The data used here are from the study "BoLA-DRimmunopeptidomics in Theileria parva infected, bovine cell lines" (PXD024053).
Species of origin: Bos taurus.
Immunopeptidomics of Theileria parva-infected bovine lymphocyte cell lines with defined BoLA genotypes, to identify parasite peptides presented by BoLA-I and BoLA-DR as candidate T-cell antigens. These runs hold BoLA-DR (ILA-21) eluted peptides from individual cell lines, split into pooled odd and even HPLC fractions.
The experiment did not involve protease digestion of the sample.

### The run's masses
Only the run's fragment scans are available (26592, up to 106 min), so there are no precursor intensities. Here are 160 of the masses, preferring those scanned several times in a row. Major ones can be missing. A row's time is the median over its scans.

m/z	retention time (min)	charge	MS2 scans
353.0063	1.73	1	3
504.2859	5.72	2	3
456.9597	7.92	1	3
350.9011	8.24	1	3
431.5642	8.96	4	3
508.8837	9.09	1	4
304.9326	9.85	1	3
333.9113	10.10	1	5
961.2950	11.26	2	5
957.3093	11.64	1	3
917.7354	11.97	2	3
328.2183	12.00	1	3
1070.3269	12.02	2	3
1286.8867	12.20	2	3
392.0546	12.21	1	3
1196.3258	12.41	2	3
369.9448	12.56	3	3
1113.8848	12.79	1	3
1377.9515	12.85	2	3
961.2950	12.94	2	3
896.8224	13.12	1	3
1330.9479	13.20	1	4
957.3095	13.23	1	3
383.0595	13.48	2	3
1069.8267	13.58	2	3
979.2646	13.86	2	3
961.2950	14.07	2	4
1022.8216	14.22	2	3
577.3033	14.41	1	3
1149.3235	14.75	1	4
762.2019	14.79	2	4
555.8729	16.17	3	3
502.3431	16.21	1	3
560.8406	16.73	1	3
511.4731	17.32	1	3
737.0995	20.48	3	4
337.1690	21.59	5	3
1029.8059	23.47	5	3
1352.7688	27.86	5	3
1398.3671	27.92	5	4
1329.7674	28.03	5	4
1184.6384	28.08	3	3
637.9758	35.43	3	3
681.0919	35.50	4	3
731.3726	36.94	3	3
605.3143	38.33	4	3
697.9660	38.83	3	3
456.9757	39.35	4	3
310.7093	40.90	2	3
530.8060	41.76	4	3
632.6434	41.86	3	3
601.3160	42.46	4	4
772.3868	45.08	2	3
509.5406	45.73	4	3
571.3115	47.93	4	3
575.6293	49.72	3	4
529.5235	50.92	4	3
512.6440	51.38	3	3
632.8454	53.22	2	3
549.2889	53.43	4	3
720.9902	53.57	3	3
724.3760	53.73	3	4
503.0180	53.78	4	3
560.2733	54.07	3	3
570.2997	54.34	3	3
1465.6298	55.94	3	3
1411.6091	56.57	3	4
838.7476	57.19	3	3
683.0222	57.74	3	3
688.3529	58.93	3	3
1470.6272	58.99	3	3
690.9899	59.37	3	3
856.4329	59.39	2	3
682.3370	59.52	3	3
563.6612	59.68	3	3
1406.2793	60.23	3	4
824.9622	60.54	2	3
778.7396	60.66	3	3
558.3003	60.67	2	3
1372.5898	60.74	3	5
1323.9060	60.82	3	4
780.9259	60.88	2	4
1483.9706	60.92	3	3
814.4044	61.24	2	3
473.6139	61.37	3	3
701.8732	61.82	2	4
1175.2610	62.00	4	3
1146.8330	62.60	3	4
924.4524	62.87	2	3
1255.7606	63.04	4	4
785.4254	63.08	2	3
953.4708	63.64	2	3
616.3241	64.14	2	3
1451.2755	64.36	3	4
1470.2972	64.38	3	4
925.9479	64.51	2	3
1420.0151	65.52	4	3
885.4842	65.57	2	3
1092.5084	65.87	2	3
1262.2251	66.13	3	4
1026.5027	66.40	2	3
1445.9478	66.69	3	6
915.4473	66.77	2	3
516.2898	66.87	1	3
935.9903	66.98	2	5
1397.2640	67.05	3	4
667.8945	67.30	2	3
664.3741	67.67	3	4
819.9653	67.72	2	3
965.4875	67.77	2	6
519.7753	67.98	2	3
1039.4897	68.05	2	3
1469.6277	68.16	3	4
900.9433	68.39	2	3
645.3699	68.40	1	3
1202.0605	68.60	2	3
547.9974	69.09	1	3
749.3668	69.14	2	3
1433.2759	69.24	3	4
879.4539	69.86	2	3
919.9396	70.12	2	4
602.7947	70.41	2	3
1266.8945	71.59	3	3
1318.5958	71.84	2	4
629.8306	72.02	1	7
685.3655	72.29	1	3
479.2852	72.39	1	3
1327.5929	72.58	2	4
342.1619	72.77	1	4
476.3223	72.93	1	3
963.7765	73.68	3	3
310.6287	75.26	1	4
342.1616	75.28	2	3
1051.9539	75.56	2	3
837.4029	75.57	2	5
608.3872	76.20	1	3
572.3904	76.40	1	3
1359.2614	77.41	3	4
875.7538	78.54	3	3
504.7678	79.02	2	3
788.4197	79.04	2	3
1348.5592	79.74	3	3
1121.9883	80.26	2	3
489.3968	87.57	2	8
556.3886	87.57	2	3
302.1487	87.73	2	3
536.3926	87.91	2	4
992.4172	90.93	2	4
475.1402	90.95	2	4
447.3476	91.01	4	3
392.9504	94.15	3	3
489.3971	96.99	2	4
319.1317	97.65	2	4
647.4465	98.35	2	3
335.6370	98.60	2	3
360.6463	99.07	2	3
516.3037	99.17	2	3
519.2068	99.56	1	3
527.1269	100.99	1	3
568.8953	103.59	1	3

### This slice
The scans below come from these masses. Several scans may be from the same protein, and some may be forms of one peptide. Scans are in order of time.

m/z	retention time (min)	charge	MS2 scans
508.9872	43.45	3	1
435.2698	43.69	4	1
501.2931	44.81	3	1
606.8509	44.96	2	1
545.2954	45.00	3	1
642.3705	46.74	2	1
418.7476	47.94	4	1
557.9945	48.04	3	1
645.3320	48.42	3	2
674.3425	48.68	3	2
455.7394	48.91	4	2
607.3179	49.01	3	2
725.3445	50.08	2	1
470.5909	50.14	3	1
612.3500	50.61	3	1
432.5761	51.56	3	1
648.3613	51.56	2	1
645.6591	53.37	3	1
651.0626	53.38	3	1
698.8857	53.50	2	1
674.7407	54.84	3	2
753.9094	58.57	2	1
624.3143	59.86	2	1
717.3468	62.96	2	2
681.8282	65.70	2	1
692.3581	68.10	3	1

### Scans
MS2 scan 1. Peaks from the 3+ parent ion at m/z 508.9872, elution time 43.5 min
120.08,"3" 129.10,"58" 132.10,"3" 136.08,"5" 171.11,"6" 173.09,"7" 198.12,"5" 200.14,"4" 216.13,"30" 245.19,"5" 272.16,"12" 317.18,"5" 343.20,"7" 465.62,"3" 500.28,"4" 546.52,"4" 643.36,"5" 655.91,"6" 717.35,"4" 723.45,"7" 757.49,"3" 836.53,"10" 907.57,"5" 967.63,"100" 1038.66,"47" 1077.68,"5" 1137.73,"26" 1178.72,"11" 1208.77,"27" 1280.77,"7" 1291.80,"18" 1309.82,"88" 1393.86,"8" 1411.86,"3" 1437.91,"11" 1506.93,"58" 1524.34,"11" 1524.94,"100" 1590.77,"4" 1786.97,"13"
Ion assignments: 132.10: y1, 245.19: y2, 757.49: y6, 967.63: y8, 1038.66: y9, 1137.73: y10, 1208.77: y11, 1309.82: y12, 1437.91: y13, 216.13: b2, 317.18: b3, 1280.77: b12, 1393.86: b13, 1291.80: y12-H2O, 198.12: b2-H2O, 1524.94: precursor, 171.11: internal-AV, 173.09: internal-TA, 272.16: internal-TAV, 343.20: internal-TAVA, 723.45: internal-PIERVK
First choice: SKTAVAPIERVKLL - 99%
From: ADP/ATP translocase 2 (SLC25A5, Q8SQH5) (or a close relative)

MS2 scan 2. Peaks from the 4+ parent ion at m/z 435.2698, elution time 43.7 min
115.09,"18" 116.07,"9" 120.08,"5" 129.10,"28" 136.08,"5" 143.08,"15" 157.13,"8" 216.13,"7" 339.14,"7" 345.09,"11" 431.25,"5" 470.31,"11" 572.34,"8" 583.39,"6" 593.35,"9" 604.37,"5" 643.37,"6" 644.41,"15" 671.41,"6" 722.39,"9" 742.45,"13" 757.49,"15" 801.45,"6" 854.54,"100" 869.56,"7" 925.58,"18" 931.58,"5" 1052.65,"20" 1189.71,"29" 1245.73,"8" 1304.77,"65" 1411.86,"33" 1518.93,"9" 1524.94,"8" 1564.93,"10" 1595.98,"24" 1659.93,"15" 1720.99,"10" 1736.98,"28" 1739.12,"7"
Ion assignments: 644.41: y5, 757.49: y6, 854.54: y7, 925.58: y8, 1411.86: y13, 1524.94: y14, 1595.98: y15, 143.08: b2, 643.37: b7, 115.09: a2, 216.13: internal-SK
First choice: AAAISKTAVAPIERVKL - 99%
From: ADP/ATP translocase 2 (SLC25A5, Q8SQH5) (or a close relative)

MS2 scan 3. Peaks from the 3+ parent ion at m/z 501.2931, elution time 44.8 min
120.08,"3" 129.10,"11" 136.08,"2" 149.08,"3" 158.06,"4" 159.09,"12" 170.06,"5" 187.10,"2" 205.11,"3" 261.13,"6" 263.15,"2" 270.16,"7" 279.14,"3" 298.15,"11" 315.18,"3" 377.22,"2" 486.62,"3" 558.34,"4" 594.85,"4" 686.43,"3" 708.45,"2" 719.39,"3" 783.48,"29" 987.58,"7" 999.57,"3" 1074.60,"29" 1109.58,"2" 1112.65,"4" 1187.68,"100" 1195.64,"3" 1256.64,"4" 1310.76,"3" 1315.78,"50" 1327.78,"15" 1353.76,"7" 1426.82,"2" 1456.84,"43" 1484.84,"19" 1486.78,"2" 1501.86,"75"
Ion assignments: 558.34: y5, 686.43: y6, 783.48: y7, 987.58: y9, 1074.60: y10, 1187.68: y11, 1315.78: y12, 315.18: b2, 719.39: b6, 1426.82: b12, 298.15: b2-NH3, 1501.86: precursor, 708.45: internal-PKNRVI, 120.08: Imm-F, 159.09: Imm-W
First choice: WKISGFPKNRVIG - 99%
From: L-lactate dehydrogenase A chain (LDHA, P19858)

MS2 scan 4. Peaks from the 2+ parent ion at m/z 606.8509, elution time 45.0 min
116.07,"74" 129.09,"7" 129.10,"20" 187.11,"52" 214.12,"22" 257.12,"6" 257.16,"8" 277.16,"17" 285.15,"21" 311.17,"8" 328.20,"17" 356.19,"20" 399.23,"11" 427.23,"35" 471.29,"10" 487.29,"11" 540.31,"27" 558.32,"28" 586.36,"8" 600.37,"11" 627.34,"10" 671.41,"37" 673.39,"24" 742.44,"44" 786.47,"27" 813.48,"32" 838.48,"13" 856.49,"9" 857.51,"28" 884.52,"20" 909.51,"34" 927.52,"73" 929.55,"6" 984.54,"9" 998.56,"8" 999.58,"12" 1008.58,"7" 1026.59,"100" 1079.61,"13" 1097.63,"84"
Ion assignments: 116.07: y1, 187.11: y2, 586.36: y6, 673.39: y7, 786.47: y8, 857.51: y9, 999.58: y11, 214.12: b3, 285.15: b4, 356.19: b5, 427.23: b6, 540.31: b7, 627.34: b8, 856.49: b10, 927.52: b11, 1026.59: b12, 1097.63: b13, 838.48: b10-H2O, 909.51: b11-H2O, 1008.58: b12-H2O, 1079.61: b13-H2O, 257.16: a4, 328.20: a5, 399.23: a6
First choice: GGVAAAISKTAVAP - 99%
From: ADP/ATP translocase 2 (SLC25A5, Q8SQH5) (or a close relative)

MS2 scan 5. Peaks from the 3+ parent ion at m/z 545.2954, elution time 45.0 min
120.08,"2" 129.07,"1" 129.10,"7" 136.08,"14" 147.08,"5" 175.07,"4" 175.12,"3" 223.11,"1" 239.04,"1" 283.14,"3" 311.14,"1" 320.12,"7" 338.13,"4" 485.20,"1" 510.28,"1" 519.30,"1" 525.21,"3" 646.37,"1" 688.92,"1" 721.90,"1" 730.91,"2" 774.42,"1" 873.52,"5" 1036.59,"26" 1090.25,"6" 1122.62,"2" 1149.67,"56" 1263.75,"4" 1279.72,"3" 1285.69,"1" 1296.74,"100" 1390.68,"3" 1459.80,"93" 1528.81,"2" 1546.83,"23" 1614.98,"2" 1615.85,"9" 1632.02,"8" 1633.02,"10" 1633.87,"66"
Ion assignments: 175.12: y1, 873.52: y7, 1036.59: y8, 1149.67: y9, 1296.74: y10, 1459.80: y11, 1546.83: y12, 175.07: b2, 338.13: b3, 485.20: b4, 510.28: y8-NH3++, 1279.72: y10-NH3, 721.90: y11-NH3++, 1528.81: y12-H2O, 320.12: b3-H2O, 147.08: a2, 1633.87: precursor, 283.14: internal-YF-CO, 311.14: internal-YF, 120.08: Imm-F, 136.08: Imm-Y
First choice: SSYFLYSKLRVDR - 99%
From: Ig-like domain-containing protein (A0A3Q1M3L6)

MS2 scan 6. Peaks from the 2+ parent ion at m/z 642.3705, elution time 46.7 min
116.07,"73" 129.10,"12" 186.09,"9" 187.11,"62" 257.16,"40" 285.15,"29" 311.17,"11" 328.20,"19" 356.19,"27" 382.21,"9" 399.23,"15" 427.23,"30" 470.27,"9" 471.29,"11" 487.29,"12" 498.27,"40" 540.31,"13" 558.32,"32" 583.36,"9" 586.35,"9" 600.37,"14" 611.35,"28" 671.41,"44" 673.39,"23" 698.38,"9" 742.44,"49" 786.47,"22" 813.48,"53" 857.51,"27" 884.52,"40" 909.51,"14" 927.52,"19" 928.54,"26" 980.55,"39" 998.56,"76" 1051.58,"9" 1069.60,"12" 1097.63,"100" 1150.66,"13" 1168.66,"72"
Compared with scan 4, this peptide measures about 71.04 Da heavier. Recurring here: scan 4's y1, y2, y6, y7, y8 and y9. Shifted by that mass: scan 4's b3 to 285.15 (b4 here), b4 to 356.19 (b5 here), b5 to 427.23 (b6 here), b6 to 498.27 (b7 here), b7 to 611.35 (b8 here).
Ion assignments: 116.07: y1, 187.11: y2, 586.35: y6, 673.39: y7, 786.47: y8, 857.51: y9, 928.54: y10, 186.09: b3, 285.15: b4, 356.19: b5, 427.23: b6, 498.27: b7, 611.35: b8, 698.38: b9, 927.52: b11, 998.56: b12, 1097.63: b13, 1168.66: b14, 909.51: b11-H2O, 980.55: b12-H2O, 540.31: b13-H2O++, 1150.66: b14-H2O, 257.16: a4, 328.20: a5, 399.23: a6, 470.27: a7, 583.36: a8
First choice: AGGVAAAISKTAVAP - 99%
From: ADP/ATP translocase 2 (SLC25A5, Q8SQH5) (or a close relative)

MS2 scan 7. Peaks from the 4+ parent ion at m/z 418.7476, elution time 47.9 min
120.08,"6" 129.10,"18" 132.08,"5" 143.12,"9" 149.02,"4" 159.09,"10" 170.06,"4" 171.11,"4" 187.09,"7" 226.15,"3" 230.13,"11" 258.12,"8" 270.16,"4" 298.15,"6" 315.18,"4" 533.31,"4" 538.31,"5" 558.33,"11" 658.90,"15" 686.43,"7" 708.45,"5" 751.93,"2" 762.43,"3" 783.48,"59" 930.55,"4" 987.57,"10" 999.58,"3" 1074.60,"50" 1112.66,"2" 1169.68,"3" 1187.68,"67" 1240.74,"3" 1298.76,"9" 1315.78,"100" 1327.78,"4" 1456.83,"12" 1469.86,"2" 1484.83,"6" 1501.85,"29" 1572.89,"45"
Relative to scan 3, the neutral mass is about 170.10 Da heavier. Shared peaks include scan 3's y5, y6, y7, y9, y10, y11 and y12.
Ion assignments: 558.33: y5, 686.43: y6, 783.48: y7, 930.55: y8, 987.57: y9, 1074.60: y10, 1187.68: y11, 1315.78: y12, 1501.85: y13, 1572.89: y14, 171.11: b2, 1169.68: y11-H2O, 1298.76: y12-NH3, 1484.83: y13-NH3, 143.12: a2, 226.15: internal-PK, 230.13: internal-AW-CO, 258.12: internal-AW, 315.18: internal-WK, 708.45: internal-PKNRVI, 120.08: Imm-F, 159.09: Imm-W
First choice: VAWKISGFPKNRVIG - 99%
From: L-lactate dehydrogenase A chain (LDHA, P19858)

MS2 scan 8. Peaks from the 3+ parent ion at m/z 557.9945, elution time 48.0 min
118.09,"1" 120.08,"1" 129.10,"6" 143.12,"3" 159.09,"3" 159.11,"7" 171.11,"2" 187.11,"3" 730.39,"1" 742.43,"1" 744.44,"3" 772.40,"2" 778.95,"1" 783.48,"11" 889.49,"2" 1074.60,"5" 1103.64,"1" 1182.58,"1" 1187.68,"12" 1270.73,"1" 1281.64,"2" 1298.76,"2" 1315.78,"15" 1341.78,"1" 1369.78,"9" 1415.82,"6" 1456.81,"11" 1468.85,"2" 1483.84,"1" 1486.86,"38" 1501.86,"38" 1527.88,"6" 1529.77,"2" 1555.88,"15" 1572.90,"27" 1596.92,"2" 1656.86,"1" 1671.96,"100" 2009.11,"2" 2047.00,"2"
Same neutral mass as scan 7, in a different charge state and at about the same time. Shared peaks include scan 7's b2, y7, y10, y11, y12, y13 and y14.
Ion assignments: 783.48: y7, 1074.60: y10, 1187.68: y11, 1315.78: y12, 1501.86: y13, 1572.90: y14, 171.11: b2, 742.43: b7, 889.49: b8, 1483.84: b13, 1596.92: b14, 1298.76: y12-NH3, 1555.88: y14-NH3, 143.12: a2, 1671.96: precursor, 120.08: Imm-F, 159.09: Imm-W
First choice: VAWKISGFPKNRVIG - 99%
From: L-lactate dehydrogenase A chain (LDHA, P19858)

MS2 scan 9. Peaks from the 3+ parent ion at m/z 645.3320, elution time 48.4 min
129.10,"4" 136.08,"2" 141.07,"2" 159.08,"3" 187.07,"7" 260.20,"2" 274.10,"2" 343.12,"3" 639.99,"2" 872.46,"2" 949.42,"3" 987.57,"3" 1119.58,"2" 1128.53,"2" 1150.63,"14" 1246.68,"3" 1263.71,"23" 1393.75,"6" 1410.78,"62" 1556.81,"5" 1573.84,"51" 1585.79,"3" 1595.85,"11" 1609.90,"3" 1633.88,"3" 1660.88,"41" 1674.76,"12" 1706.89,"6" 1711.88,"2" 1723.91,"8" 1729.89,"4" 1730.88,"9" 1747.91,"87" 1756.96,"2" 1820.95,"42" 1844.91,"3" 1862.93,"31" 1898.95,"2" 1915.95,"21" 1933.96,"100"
Ion assignments: 987.57: y8, 1150.63: y9, 1263.71: y10, 1410.78: y11, 1573.84: y12, 1660.88: y13, 1747.91: y14, 1862.93: y15, 187.07: b2, 274.10: b3, 1246.68: y10-NH3, 1393.75: y11-NH3, 1556.81: y12-NH3, 1729.89: y14-H2O, 1730.88: y14-NH3, 1844.91: y15-H2O, 343.12: b4-H2O, 159.08: a2, 1933.96: precursor, 136.08: Imm-Y
First choice: ADSSYFLYSKLRVDRN - 99%
From: Ig-like domain-containing protein (A0A3Q1M3L6)

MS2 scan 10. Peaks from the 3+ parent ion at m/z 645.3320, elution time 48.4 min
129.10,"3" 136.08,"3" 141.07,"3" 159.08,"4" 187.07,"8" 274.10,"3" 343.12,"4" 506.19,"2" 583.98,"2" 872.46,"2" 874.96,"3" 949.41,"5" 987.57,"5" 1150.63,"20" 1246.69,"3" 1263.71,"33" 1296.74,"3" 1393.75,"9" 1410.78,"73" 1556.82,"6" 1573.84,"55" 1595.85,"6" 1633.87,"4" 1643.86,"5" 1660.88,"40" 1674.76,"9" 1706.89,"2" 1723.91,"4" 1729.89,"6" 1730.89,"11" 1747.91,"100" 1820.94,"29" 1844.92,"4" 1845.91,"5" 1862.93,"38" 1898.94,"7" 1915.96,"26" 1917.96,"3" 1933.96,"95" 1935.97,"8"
Same precursor as scan 9 and at about the same time. Recurring here: scan 9's y8, y9, y10, y11, y12, y13, y14 and y15.
Ion assignments: 987.57: y8, 1150.63: y9, 1263.71: y10, 1410.78: y11, 1573.84: y12, 1660.88: y13, 1747.91: y14, 1862.93: y15, 187.07: b2, 274.10: b3, 1246.69: y10-NH3, 1393.75: y11-NH3, 1556.82: y12-NH3, 1643.86: y13-NH3, 1729.89: y14-H2O, 1730.89: y14-NH3, 1844.92: y15-H2O, 1845.91: y15-NH3, 343.12: b4-H2O, 506.19: b5-H2O, 159.08: a2, 1933.96: precursor, 136.08: Imm-Y
First choice: ADSSYFLYSKLRVDRN - 99%
From: Ig-like domain-containing protein (A0A3Q1M3L6)

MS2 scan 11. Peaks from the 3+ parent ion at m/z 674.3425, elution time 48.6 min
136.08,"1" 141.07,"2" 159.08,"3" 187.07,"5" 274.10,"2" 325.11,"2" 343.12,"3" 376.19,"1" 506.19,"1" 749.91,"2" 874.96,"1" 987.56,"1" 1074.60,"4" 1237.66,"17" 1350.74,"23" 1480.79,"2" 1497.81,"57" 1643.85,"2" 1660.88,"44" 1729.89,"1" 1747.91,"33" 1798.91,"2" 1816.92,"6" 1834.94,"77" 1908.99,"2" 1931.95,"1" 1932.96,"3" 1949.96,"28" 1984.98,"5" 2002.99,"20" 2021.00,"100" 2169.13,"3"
Relative to scan 9, this peptide measures about 87.03 Da heavier. The peaks in common include scan 9's b2 and b3. Shifted by that mass: that scan's y8 to 1074.60 (y9 here), y9 to 1237.66 (y10 here), y10 to 1350.74 (y11 here), y11 to 1497.81 (y12 here), y12 to 1660.88 (y13 here).
Ion assignments: 376.19: y3, 987.56: y8, 1074.60: y9, 1237.66: y10, 1350.74: y11, 1497.81: y12, 1660.88: y13, 1747.91: y14, 1834.94: y15, 1949.96: y16, 187.07: b2, 274.10: b3, 1480.79: y12-NH3, 1643.85: y13-NH3, 1729.89: y14-H2O, 1816.92: y15-H2O, 1931.95: y16-H2O, 343.12: b4-H2O, 506.19: b5-H2O, 159.08: a2, 2021.00: precursor, 136.08: Imm-Y, 1932.96: y16-H2O iso1
First choice: ADSSYFLYSKLRVDRNS - 99%
From: Ig-like domain-containing protein (A0A3Q1M3L6)

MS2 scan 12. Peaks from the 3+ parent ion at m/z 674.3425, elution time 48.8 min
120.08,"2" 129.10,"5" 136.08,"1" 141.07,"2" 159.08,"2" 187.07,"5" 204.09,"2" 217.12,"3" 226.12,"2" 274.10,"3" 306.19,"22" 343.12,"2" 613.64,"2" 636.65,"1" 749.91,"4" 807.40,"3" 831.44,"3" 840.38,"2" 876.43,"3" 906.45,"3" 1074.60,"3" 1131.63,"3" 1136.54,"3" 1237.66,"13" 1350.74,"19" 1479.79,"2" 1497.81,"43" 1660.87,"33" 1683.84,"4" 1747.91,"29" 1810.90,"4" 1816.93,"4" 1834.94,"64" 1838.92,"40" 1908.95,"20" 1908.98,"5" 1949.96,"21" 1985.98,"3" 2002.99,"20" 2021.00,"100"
Same precursor as scan 11 and at about the same time. The peaks in common include scan 11's y9, y10, y11, y12, y13, y14, y15 and y16.
Ion assignments: 1074.60: y9, 1237.66: y10, 1350.74: y11, 1497.81: y12, 1660.87: y13, 1747.91: y14, 1834.94: y15, 1949.96: y16, 187.07: b2, 274.10: b3, 1479.79: y12-H2O, 1816.93: y15-H2O, 343.12: b4-H2O, 159.08: a2, 2021.00: precursor, 120.08: Imm-F, 136.08: Imm-Y
First choice: ADSSYFLYSKLRVDRNS - 99%
From: Ig-like domain-containing protein (A0A3Q1M3L6)

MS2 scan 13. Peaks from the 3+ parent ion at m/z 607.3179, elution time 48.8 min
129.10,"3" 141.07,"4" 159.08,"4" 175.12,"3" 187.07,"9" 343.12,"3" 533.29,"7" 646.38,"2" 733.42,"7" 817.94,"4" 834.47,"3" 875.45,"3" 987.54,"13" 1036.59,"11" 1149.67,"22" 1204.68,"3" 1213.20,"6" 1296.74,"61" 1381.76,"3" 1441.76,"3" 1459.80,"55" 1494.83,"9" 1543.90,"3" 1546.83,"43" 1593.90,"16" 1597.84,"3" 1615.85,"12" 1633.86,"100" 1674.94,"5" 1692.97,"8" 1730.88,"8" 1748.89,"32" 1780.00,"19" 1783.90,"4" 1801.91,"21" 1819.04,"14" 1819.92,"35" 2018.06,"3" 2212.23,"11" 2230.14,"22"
Relative to scan 9, this peptide measures about 114.04 Da lighter. Recurring here: scan 9's b2. Shifted by that mass: that scan's y9 to 1036.59 (y8 here), y10 to 1149.67 (y9 here), y11 to 1296.74 (y10 here), y12 to 1459.80 (y11 here), y13 to 1546.83 (y12 here).
Ion assignments: 175.12: y1, 1036.59: y8, 1149.67: y9, 1296.74: y10, 1459.80: y11, 1546.83: y12, 1633.86: y13, 1748.89: y14, 187.07: b2, 1615.85: y13-H2O, 1730.88: y14-H2O, 343.12: b4-H2O, 159.08: a2
First choice: ADSSYFLYSKLRVDR - 99%
From: Ig-like domain-containing protein (A0A3Q1M3L6)

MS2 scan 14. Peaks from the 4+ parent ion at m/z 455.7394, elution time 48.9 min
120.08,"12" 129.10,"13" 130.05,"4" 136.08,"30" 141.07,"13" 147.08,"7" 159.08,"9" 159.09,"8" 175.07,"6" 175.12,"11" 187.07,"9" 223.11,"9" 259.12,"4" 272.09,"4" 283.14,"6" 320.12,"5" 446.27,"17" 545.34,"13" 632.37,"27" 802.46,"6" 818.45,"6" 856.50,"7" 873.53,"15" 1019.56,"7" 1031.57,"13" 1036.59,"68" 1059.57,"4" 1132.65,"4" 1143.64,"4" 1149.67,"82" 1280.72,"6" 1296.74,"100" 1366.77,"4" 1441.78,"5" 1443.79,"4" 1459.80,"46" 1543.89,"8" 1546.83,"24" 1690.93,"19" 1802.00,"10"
The same neutral mass as scan 13, in a different charge state and at about the same time. Recurring here: that scan's b2, y1, y8, y9, y10, y11 and y12.
Ion assignments: 175.12: y1, 873.53: y7, 1036.59: y8, 1149.67: y9, 1296.74: y10, 1459.80: y11, 1546.83: y12, 187.07: b2, 856.50: y7-NH3, 1019.56: y8-NH3, 1132.65: y9-NH3, 1441.78: y11-H2O, 159.08: a2, 147.08: internal-SS-CO, 175.07: internal-SS, 120.08: Imm-F, 136.08: Imm-Y
First choice: ADSSYFLYSKLRVDR - 99%
From: Ig-like domain-containing protein (A0A3Q1M3L6)
Another precursor seems to contribute: KFGERALKAWSVARLS/4 at m/z 455.51, with 446.27: y4, 545.34: y5, 632.37: y6, 802.46: b7, 818.45: y7, 1690.93: y15

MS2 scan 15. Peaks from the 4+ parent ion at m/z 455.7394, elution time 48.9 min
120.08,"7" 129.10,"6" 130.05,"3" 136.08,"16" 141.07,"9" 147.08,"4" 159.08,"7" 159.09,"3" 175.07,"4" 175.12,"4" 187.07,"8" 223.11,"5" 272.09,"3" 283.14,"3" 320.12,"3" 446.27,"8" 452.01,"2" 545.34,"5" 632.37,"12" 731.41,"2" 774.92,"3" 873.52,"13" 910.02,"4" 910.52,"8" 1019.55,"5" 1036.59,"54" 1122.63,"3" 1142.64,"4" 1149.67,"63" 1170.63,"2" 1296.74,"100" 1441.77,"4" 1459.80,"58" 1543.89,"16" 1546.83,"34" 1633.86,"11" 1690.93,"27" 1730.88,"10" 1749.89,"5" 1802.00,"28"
The same precursor as scan 14 and at about the same time. Shared peaks include that scan's b2, y1, y7, y8, y9, y10, y11 and y12.
Ion assignments: 175.12: y1, 873.52: y7, 1036.59: y8, 1149.67: y9, 1296.74: y10, 1459.80: y11, 1546.83: y12, 1633.86: y13, 187.07: b2, 1019.55: y8-NH3, 1730.88: y14-H2O, 159.08: a2, 147.08: internal-SS-CO, 175.07: internal-SS, 120.08: Imm-F, 136.08: Imm-Y
First choice: ADSSYFLYSKLRVDR - 99%
From: Ig-like domain-containing protein (A0A3Q1M3L6)
Another precursor seems to contribute: KFGERALKAWSVARLS/4 at m/z 455.51, with 446.27: y4, 545.34: y5, 632.37: y6, 1690.93: y15

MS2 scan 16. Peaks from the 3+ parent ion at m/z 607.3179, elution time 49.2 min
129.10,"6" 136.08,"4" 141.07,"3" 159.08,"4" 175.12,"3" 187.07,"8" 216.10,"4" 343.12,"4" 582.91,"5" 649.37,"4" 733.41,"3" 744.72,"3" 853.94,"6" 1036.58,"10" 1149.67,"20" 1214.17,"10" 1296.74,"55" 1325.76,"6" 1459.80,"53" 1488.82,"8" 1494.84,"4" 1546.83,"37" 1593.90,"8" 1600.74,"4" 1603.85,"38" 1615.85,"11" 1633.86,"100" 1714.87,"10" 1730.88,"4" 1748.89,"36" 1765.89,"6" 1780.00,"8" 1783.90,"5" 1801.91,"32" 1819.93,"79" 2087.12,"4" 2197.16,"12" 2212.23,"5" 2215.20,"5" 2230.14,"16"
The same precursor as scan 13 and at about the same time. The peaks in common include that scan's y1, y8, y9, y10, y11, y12, y13 and y14.
Ion assignments: 175.12: y1, 1036.58: y8, 1149.67: y9, 1296.74: y10, 1459.80: y11, 1546.83: y12, 1633.86: y13, 1748.89: y14, 187.07: b2, 1615.85: y13-H2O, 1730.88: y14-H2O, 343.12: b4-H2O, 159.08: a2, 1819.93: precursor, 136.08: Imm-Y
First choice: ADSSYFLYSKLRVDR - 99%
From: Ig-like domain-containing protein (A0A3Q1M3L6)

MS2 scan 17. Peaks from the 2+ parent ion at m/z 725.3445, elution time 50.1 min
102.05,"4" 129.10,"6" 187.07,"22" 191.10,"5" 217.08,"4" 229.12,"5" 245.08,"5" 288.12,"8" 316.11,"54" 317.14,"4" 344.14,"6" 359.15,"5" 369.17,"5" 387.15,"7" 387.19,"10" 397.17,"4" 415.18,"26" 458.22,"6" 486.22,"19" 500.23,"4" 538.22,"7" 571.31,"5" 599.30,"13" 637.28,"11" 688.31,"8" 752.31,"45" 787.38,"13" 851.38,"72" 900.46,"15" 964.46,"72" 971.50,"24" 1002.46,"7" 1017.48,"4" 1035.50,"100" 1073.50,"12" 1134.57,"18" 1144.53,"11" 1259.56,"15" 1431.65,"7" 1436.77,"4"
Ion assignments: 538.22: y4, 637.28: y5, 752.31: y6, 851.38: y7, 964.46: y8, 1035.50: y9, 1134.57: y10, 187.07: b2, 316.11: b3, 415.18: b4, 486.22: b5, 599.30: b6, 129.10: y1-H2O, 688.31: y6-CH4SO, 787.38: y7-CH4SO, 900.46: y8-CH4SO, 971.50: y9-CH4SO, 1017.48: y9-H2O, 397.17: b4-H2O, 288.12: a3, 387.19: a4, 458.22: a5, 571.31: a6, 217.08: internal-DE-CO, 229.12: internal-EV, 245.08: internal-DE, 344.14: internal-DEV, 102.05: Imm-E
First choice: ADEVALVDVM[+15.9949]EDK - 99%
From: L-lactate dehydrogenase A chain (LDHA, P19858)
Another precursor seems to contribute: NEDLRSWTAADTA/2 at m/z 725.33, with 191.10: y2, 1002.46: b8, 1073.50: b9, 1144.53: b10, 1259.56: b11

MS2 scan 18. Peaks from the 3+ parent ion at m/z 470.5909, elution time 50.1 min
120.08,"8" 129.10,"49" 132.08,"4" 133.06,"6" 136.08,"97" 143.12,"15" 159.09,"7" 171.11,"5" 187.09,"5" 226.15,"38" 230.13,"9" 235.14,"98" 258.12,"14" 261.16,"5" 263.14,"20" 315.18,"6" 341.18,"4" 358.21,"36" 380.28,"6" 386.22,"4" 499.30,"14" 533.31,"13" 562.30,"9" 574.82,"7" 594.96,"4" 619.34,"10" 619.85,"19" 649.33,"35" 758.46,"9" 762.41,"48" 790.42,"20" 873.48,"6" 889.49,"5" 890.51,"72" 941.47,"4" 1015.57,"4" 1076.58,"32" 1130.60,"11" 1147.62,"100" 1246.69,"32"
Ion assignments: 133.06: y1, 261.16: y2, 358.21: y3, 562.30: y5, 649.33: y6, 762.41: y7, 890.51: y8, 1076.58: y9, 1147.62: y10, 1246.69: y11, 263.14: b2, 341.18: y3-NH3, 873.48: y8-NH3, 1130.60: y10-NH3, 235.14: a2, 143.12: internal-VA-CO, 171.11: internal-VA, 226.15: internal-PK, 230.13: internal-AW-CO, 258.12: internal-AW, 315.18: internal-WK, 386.22: internal-AWK, 499.30: internal-AWKI, 120.08: Imm-F, 136.08: Imm-Y, 159.09: Imm-W
First choice: YVAWKISGFPKN - 99%
From: L-lactate dehydrogenase A chain (LDHA, P19858)

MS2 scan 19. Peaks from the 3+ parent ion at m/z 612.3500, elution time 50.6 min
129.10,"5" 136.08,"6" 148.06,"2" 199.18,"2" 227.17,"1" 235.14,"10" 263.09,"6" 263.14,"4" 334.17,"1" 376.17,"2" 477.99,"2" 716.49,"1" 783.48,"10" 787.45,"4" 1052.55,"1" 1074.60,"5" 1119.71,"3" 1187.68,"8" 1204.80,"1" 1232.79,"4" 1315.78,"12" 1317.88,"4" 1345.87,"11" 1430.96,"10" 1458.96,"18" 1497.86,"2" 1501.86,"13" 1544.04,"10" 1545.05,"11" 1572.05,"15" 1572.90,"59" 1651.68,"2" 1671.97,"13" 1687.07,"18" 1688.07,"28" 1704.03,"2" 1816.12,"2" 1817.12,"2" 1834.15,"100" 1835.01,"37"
Against scan 8, this peptide measures about 163.07 Da heavier. The peaks in common include scan 8's y7, y10, y11, y12, y13 and y14. Shifted by that mass: scan 8's b2 to 334.17 (b3 here), b8 to 1052.55 (b9 here).
Ion assignments: 783.48: y7, 1074.60: y10, 1187.68: y11, 1315.78: y12, 1501.86: y13, 1572.90: y14, 1671.97: y15, 263.14: b2, 334.17: b3, 1052.55: b9, 235.14: a2, 136.08: Imm-Y
First choice: YVAWKISGFPKNRVIG - 90%
From: L-lactate dehydrogenase A chain (LDHA, P19858)

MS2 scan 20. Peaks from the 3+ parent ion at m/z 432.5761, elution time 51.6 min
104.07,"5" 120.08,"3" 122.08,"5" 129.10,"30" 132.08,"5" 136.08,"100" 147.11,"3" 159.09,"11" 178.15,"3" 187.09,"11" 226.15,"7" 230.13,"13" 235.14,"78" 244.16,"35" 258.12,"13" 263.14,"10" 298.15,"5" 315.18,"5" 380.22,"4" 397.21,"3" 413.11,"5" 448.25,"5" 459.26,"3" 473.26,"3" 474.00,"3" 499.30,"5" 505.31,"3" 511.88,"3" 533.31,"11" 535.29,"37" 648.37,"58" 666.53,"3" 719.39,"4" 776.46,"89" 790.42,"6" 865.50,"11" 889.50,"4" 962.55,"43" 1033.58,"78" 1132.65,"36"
Against scan 18, the neutral mass is about 114.04 Da lighter. Shared peaks include that scan's b2. Moved by the same mass: that scan's y2 to 147.11 (y1 here), y3 to 244.16 (y2 here), y5 to 448.25 (y4 here), y6 to 535.29 (y5 here), y7 to 648.37 (y6 here).
Ion assignments: 147.11: y1, 244.16: y2, 448.25: y4, 535.29: y5, 648.37: y6, 776.46: y7, 962.55: y8, 1033.58: y9, 1132.65: y10, 263.14: b2, 129.10: y1-H2O, 226.15: y2-H2O, 380.22: y7-NH3++, 473.26: y8-NH3++, 235.14: a2, 230.13: internal-AW-CO, 258.12: internal-AW, 315.18: internal-WK, 499.30: internal-AWKI, 120.08: Imm-F, 136.08: Imm-Y, 159.09: Imm-W
First choice: YVAWKISGFPK - 99%
From: L-lactate dehydrogenase A chain (LDHA, P19858)

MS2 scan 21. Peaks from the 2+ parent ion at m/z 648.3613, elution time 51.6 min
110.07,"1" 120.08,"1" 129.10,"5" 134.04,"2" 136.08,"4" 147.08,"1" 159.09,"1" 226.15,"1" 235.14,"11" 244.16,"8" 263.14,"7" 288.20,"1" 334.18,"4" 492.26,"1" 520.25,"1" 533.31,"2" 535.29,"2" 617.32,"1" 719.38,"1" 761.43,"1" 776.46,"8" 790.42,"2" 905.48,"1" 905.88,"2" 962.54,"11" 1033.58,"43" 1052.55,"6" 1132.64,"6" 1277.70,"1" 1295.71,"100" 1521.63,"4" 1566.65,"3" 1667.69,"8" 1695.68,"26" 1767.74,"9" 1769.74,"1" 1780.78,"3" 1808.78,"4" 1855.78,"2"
Same neutral mass as scan 20, in a different charge state and at about the same time. Recurring here: scan 20's b2, y2, y5, y7, y8, y9 and y10.
Ion assignments: 244.16: y2, 535.29: y5, 776.46: y7, 962.54: y8, 1033.58: y9, 1132.64: y10, 263.14: b2, 334.18: b3, 520.25: b4, 761.43: b6, 905.48: b8, 1052.55: b9, 129.10: y1-H2O, 226.15: y2-H2O, 235.14: a2, 492.26: a4, 1295.71: precursor, 120.08: Imm-F, 136.08: Imm-Y, 159.09: Imm-W
First choice: YVAWKISGFPK - 99%
From: L-lactate dehydrogenase A chain (LDHA, P19858)

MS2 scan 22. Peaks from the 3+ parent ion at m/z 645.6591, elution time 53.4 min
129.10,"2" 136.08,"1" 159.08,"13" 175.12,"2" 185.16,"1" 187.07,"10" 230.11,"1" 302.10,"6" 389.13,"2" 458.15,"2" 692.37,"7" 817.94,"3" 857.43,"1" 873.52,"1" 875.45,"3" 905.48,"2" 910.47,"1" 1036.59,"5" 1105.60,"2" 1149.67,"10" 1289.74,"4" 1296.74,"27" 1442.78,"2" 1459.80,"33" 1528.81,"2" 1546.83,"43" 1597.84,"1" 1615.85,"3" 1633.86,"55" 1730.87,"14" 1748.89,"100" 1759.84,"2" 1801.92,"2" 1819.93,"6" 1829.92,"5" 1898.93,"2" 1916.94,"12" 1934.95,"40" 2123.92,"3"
Against scan 13, this peptide measures about 115.02 Da heavier. Shared peaks include that scan's y1, y8, y9, y10, y11, y12, y13 and y14. Moved by the same mass: that scan's b2 to 302.10 (b3 here).
Ion assignments: 175.12: y1, 873.52: y7, 1036.59: y8, 1149.67: y9, 1296.74: y10, 1459.80: y11, 1546.83: y12, 1633.86: y13, 1748.89: y14, 1819.93: y15, 910.47: y15++, 187.07: b2, 302.10: b3, 389.13: b4, 1442.78: y11-NH3, 1528.81: y12-H2O, 1615.85: y13-H2O, 1730.87: y14-H2O, 1801.92: y15-H2O, 458.15: b5-H2O, 159.08: a2, 1934.95: precursor, 136.08: Imm-Y
First choice: DADSSYFLYSKLRVDR - 99%
From: Ig-like domain-containing protein (A0A3Q1M3L6)

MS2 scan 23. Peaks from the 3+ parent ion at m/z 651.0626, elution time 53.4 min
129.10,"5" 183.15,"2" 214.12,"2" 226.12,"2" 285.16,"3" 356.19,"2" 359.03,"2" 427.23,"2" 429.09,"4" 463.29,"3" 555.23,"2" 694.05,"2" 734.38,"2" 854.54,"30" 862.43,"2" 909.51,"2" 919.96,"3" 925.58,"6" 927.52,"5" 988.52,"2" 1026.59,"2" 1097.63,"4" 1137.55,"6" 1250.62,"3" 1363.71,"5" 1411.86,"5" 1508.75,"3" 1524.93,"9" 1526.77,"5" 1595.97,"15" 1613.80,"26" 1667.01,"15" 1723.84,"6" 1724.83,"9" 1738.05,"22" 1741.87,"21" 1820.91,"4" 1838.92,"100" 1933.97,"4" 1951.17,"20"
Against scan 2, this peptide measures about 213.12 Da heavier. Recurring here: that scan's y7, y8, y13, y14 and y15. Shifted by that mass: scan 2's b2 to 356.19 (b5 here).
Ion assignments: 854.54: y7, 925.58: y8, 463.29: y8++, 1411.86: y13, 1524.93: y14, 1595.97: y15, 1667.01: y16, 1738.05: y17, 214.12: b3, 285.16: b4, 356.19: b5, 427.23: b6, 927.52: b11, 1026.59: b12, 1097.63: b13, 909.51: b11-H2O, 1951.17: precursor
First choice: GGVAAAISKTAVAPIERVKL - 90%
From: ADP/ATP translocase 2 (SLC25A5, Q8SQH5) (or a close relative)

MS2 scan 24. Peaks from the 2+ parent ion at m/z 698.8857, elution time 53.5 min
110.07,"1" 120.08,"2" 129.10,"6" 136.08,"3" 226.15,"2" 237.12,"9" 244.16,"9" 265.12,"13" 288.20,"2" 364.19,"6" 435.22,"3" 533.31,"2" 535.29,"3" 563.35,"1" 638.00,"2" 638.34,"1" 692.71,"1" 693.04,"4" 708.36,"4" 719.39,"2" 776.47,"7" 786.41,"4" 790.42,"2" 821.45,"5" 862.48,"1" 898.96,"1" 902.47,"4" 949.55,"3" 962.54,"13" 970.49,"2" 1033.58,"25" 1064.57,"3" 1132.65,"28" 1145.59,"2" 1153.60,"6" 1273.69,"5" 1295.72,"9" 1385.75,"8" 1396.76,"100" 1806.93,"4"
Compared with scan 21, the neutral mass is about 101.05 Da heavier. The peaks in common include scan 21's y2, y5, y7, y8, y9 and y10. Shifted by that mass: scan 21's b2 to 364.19 (b3 here), b3 to 435.22 (b4 here), b6 to 862.48 (b7 here), b9 to 1153.60 (b10 here).
Ion assignments: 244.16: y2, 535.29: y5, 776.47: y7, 962.54: y8, 1033.58: y9, 1132.65: y10, 265.12: b2, 364.19: b3, 435.22: b4, 862.48: b7, 1153.60: b10, 129.10: y1-H2O, 226.15: y2-H2O, 237.12: a2, 1396.76: precursor, 120.08: Imm-F, 136.08: Imm-Y
First choice: TYVAWKISGFPK - 99%
From: L-lactate dehydrogenase A chain (LDHA, P19858)

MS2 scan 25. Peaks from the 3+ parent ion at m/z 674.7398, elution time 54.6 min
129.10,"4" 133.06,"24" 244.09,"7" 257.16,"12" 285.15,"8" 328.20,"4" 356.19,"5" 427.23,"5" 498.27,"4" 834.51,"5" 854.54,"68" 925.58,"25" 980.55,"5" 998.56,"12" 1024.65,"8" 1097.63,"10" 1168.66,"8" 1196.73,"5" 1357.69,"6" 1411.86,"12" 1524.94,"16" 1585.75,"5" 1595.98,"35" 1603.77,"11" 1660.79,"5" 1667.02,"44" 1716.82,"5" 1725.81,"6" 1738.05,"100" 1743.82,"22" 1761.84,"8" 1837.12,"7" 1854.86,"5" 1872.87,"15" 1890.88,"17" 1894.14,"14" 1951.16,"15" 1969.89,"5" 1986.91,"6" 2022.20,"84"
Compared with scan 23, this peptide measures about 71.03 Da heavier. Recurring here: that scan's y7, y8, y13, y14, y15, y16 and y17. Moved by the same mass: scan 23's b3 to 285.15 (b4 here), b4 to 356.19 (b5 here), b5 to 427.23 (b6 here), b6 to 498.27 (b7 here), b11 to 998.56 (b12 here).
Ion assignments: 854.54: y7, 925.58: y8, 1024.65: y9, 1196.73: y11, 1411.86: y13, 1524.94: y14, 1595.98: y15, 1667.02: y16, 1738.05: y17, 1837.12: y18, 1894.14: y19, 1951.16: y20, 285.15: b4, 356.19: b5, 427.23: b6, 498.27: b7, 998.56: b12, 1097.63: b13, 1168.66: b14, 980.55: b12-H2O, 257.16: a4, 328.20: a5, 2022.20: precursor
First choice: AGGVAAAISKTAVAPIERVKL - 99%
From: ADP/ATP translocase 2 (SLC25A5, Q8SQH5) (or a close relative)

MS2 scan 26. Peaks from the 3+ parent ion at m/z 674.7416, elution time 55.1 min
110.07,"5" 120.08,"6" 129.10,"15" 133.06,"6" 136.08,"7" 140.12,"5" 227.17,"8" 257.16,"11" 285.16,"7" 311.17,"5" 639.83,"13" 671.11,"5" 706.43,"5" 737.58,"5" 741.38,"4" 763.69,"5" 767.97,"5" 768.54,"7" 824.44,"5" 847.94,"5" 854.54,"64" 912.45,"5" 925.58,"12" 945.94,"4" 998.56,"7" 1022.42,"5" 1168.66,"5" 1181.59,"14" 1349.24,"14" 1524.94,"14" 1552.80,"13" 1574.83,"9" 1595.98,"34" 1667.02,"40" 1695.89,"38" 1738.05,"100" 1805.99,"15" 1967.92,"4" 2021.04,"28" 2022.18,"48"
Same precursor as scan 25. Shared peaks include scan 25's b12, b14, y7, y8, y14, y15, y16 and y17.
Ion assignments: 854.54: y7, 925.58: y8, 706.43: y13++, 1524.94: y14, 1595.98: y15, 1667.02: y16, 1738.05: y17, 285.16: b4, 998.56: b12, 1168.66: b14, 257.16: a4
First choice: AGGVAAAISKTAVAPIERVKL - 90%
From: ADP/ATP translocase 2 (SLC25A5, Q8SQH5) (or a close relative)

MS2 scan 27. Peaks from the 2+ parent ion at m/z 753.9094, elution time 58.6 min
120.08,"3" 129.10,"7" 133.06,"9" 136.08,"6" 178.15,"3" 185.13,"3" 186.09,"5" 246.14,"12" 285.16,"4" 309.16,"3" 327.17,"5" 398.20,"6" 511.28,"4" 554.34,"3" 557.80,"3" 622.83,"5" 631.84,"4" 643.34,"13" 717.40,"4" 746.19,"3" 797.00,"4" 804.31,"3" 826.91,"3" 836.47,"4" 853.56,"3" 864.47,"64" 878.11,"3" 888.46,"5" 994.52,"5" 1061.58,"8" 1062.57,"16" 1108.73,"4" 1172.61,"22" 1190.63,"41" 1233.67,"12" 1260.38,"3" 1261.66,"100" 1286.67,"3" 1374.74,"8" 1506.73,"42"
Ion assignments: 133.06: y1, 246.14: y2, 643.34: y6, 186.09: b2, 285.16: b3, 554.34: b5, 717.40: b6, 864.47: b7, 1062.57: b9, 1190.63: b10, 1261.66: b11, 1374.74: b12, 1172.61: b10-H2O, 836.47: a7, 1233.67: a11, 185.13: internal-AL, 309.16: internal-PTQ-H2O, 327.17: internal-PTQ, 398.20: internal-PTQA, 511.28: internal-PTQAL, 120.08: Imm-F, 136.08: Imm-Y
First choice: ANVIRYFPTQALN - 99%
From: ADP/ATP translocase 2 (SLC25A5, Q8SQH5) (or a close relative)

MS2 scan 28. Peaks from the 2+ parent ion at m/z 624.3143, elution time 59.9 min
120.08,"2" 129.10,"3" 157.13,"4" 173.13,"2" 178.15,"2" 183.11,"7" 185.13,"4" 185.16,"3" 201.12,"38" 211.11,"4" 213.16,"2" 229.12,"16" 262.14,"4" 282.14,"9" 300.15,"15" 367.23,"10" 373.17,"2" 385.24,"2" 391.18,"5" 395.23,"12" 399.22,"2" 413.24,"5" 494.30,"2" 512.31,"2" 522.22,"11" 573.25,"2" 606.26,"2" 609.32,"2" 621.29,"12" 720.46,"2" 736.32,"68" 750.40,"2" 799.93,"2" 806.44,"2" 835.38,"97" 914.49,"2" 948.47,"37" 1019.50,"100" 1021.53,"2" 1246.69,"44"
Ion assignments: 262.14: y2, 391.18: y3, 522.22: y4, 621.29: y5, 736.32: y6, 835.38: y7, 948.47: y8, 1019.50: y9, 229.12: b2, 300.15: b3, 413.24: b4, 512.31: b5, 129.10: y1-H2O, 373.17: y3-H2O, 211.11: b2-H2O, 282.14: b3-H2O, 395.23: b4-H2O, 494.30: b5-H2O, 609.32: b6-H2O, 201.12: a2, 385.24: a4, 157.13: internal-AL-CO, 185.13: internal-AL, 185.16: internal-LV-CO, 213.16: internal-LV, 399.22: internal-ALVD
First choice: EVALVDVMEDK - 99%
From: L-lactate dehydrogenase A chain (LDHA, P19858)

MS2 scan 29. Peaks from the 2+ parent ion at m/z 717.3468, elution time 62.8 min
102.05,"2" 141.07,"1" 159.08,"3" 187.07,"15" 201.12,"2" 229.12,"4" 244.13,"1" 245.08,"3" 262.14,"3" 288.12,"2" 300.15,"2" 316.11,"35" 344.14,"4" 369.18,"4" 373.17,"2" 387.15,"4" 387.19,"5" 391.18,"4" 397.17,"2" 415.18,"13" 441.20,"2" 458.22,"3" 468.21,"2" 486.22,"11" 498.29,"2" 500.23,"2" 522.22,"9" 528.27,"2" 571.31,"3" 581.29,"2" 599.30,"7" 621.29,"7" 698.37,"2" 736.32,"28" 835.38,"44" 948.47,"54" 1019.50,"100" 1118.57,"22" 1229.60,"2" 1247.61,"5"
Against scan 17, this peptide measures about 16.00 Da lighter. Recurring here: scan 17's b2, b3, b4, b5 and b6. Shifted by that mass: that scan's y4 to 522.22, y5 to 621.29, y6 to 736.32, y7 to 835.38, y8 to 948.47.
Ion assignments: 262.14: y2, 391.18: y3, 522.22: y4, 621.29: y5, 736.32: y6, 835.38: y7, 948.47: y8, 1019.50: y9, 1118.57: y10, 1247.61: y11, 187.07: b2, 316.11: b3, 415.18: b4, 486.22: b5, 599.30: b6, 698.37: b7, 244.13: y2-H2O, 373.17: y3-H2O, 1229.60: y11-H2O, 397.17: b4-H2O, 468.21: b5-H2O, 581.29: b6-H2O, 159.08: a2, 288.12: a3, 387.19: a4, 458.22: a5, 571.31: a6, 201.12: internal-EV-CO, 229.12: internal-EV, 245.08: internal-DE, 300.15: internal-EVA, 344.14: internal-DEV, 102.05: Imm-E
First choice: ADEVALVDVMEDK - 99%
From: L-lactate dehydrogenase A chain (LDHA, P19858)

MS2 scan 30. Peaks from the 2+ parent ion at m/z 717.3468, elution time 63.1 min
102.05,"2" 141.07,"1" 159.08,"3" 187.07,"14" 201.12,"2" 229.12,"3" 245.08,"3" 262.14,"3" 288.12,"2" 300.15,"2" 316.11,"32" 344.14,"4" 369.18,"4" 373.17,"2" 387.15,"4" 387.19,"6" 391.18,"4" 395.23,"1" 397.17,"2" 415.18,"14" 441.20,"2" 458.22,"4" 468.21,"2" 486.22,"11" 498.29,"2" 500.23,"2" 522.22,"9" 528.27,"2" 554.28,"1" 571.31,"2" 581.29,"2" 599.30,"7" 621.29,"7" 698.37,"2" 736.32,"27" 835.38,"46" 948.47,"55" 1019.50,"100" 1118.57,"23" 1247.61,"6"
Same precursor as scan 29 and at about the same time. Recurring here: scan 29's y4, y5, y6, y7, y8, y9, y10 and y11.
Ion assignments: 262.14: y2, 391.18: y3, 522.22: y4, 621.29: y5, 736.32: y6, 835.38: y7, 948.47: y8, 1019.50: y9, 1118.57: y10, 1247.61: y11, 187.07: b2, 316.11: b3, 415.18: b4, 486.22: b5, 599.30: b6, 698.37: b7, 373.17: y3-H2O, 397.17: b4-H2O, 468.21: b5-H2O, 581.29: b6-H2O, 159.08: a2, 288.12: a3, 387.19: a4, 458.22: a5, 571.31: a6, 201.12: internal-EV-CO, 229.12: internal-EV, 245.08: internal-DE, 300.15: internal-EVA, 344.14: internal-DEV, 102.05: Imm-E
First choice: ADEVALVDVMEDK - 99%
From: L-lactate dehydrogenase A chain (LDHA, P19858)

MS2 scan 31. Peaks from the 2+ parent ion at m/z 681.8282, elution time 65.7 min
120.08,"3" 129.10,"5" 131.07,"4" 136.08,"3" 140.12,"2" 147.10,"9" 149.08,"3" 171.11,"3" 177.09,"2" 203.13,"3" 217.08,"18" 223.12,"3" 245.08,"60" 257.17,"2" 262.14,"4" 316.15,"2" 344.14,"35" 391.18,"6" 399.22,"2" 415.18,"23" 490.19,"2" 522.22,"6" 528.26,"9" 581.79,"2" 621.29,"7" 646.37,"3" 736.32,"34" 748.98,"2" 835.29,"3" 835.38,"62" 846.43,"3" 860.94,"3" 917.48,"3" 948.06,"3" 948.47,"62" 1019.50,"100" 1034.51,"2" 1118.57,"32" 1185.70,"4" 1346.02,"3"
Relative to scan 29, the neutral mass is about 71.04 Da lighter. The peaks in common include that scan's y3, y4, y5, y6, y7, y8, y9 and y10. Moved by the same mass: scan 29's b3 to 245.08 (b2 here), b4 to 344.14 (b3 here), b5 to 415.18 (b4 here), b6 to 528.26 (b5 here).
Ion assignments: 262.14: y2, 391.18: y3, 522.22: y4, 621.29: y5, 736.32: y6, 835.38: y7, 948.47: y8, 1019.50: y9, 1118.57: y10, 245.08: b2, 344.14: b3, 415.18: b4, 528.26: b5, 129.10: y1-H2O, 217.08: a2, 316.15: a3, 171.11: internal-VA, 399.22: internal-ALVD
First choice: DEVALVDVMEDK - 99%
From: L-lactate dehydrogenase A chain (LDHA, P19858)

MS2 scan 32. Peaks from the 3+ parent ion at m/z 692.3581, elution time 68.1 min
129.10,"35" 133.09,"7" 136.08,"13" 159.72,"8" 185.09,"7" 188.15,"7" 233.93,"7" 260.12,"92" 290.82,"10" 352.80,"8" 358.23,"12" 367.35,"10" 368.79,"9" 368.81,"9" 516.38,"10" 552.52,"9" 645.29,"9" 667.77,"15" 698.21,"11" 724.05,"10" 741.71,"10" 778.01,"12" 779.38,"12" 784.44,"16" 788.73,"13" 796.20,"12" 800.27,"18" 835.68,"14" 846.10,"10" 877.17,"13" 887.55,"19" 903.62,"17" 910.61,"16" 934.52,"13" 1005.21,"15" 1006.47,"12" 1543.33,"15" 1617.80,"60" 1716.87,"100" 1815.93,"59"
Ion assignments: no ion series assigned
First choice: none found

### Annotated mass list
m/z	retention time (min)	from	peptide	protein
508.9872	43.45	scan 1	SKTAVAPIERVKLL	SLC25A5 (or a close relative)
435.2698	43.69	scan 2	AAAISKTAVAPIERVKL	SLC25A5 (or a close relative)
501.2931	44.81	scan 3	WKISGFPKNRVIG	LDHA
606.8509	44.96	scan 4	GGVAAAISKTAVAP	SLC25A5 (or a close relative)
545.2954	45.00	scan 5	SSYFLYSKLRVDR	Ig-like domain-containing protein (A0A3Q1M3L6)
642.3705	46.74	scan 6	AGGVAAAISKTAVAP	SLC25A5 (or a close relative)
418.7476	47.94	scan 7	VAWKISGFPKNRVIG	LDHA
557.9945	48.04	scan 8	VAWKISGFPKNRVIG	LDHA
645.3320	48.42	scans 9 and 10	ADSSYFLYSKLRVDRN	Ig-like domain-containing protein (A0A3Q1M3L6)
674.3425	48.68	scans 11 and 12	ADSSYFLYSKLRVDRNS	Ig-like domain-containing protein (A0A3Q1M3L6)
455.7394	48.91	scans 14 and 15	ADSSYFLYSKLRVDR	Ig-like domain-containing protein (A0A3Q1M3L6)
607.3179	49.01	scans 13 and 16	ADSSYFLYSKLRVDR	Ig-like domain-containing protein (A0A3Q1M3L6)
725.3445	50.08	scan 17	ADEVALVDVM[+15.9949]EDK	LDHA
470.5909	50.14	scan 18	YVAWKISGFPKN	LDHA
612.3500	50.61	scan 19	YVAWKISGFPKNRVIG	LDHA
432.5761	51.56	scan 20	YVAWKISGFPK	LDHA
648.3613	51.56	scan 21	YVAWKISGFPK	LDHA
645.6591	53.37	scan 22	DADSSYFLYSKLRVDR	Ig-like domain-containing protein (A0A3Q1M3L6)
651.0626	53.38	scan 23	GGVAAAISKTAVAPIERVKL	SLC25A5 (or a close relative)
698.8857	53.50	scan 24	TYVAWKISGFPK	LDHA
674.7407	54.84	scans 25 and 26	AGGVAAAISKTAVAPIERVKL	SLC25A5 (or a close relative)
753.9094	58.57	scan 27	ANVIRYFPTQALN	SLC25A5 (or a close relative)
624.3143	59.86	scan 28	EVALVDVMEDK	LDHA
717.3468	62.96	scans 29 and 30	ADEVALVDVMEDK	LDHA
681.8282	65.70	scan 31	DEVALVDVMEDK	LDHA
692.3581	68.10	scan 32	unassigned	-

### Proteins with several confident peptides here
- Scans 1, 2, 4, 6, 23, 25, 26 and 27: 7 peptides of ADP/ATP translocase 2 (SLC25A5, Q8SQH5). These scans cover residues 14-35 and 76-88 of its 298 residues. Each could also come from a close relative.
- Scans 3, 7, 8, 17, 18, 19, 20, 21, 24, 28, 29, 30 and 31: 9 peptides of L-lactate dehydrogenase A chain (LDHA, P19858). These scans cover residues 45-57 and 144-160 of its 332 residues.
- Scans 5, 9, 10, 11, 12, 13, 14, 15, 16 and 22: 5 peptides of Ig-like domain-containing protein (A0A3Q1M3L6). These scans cover residues 307-324 of its 425 residues.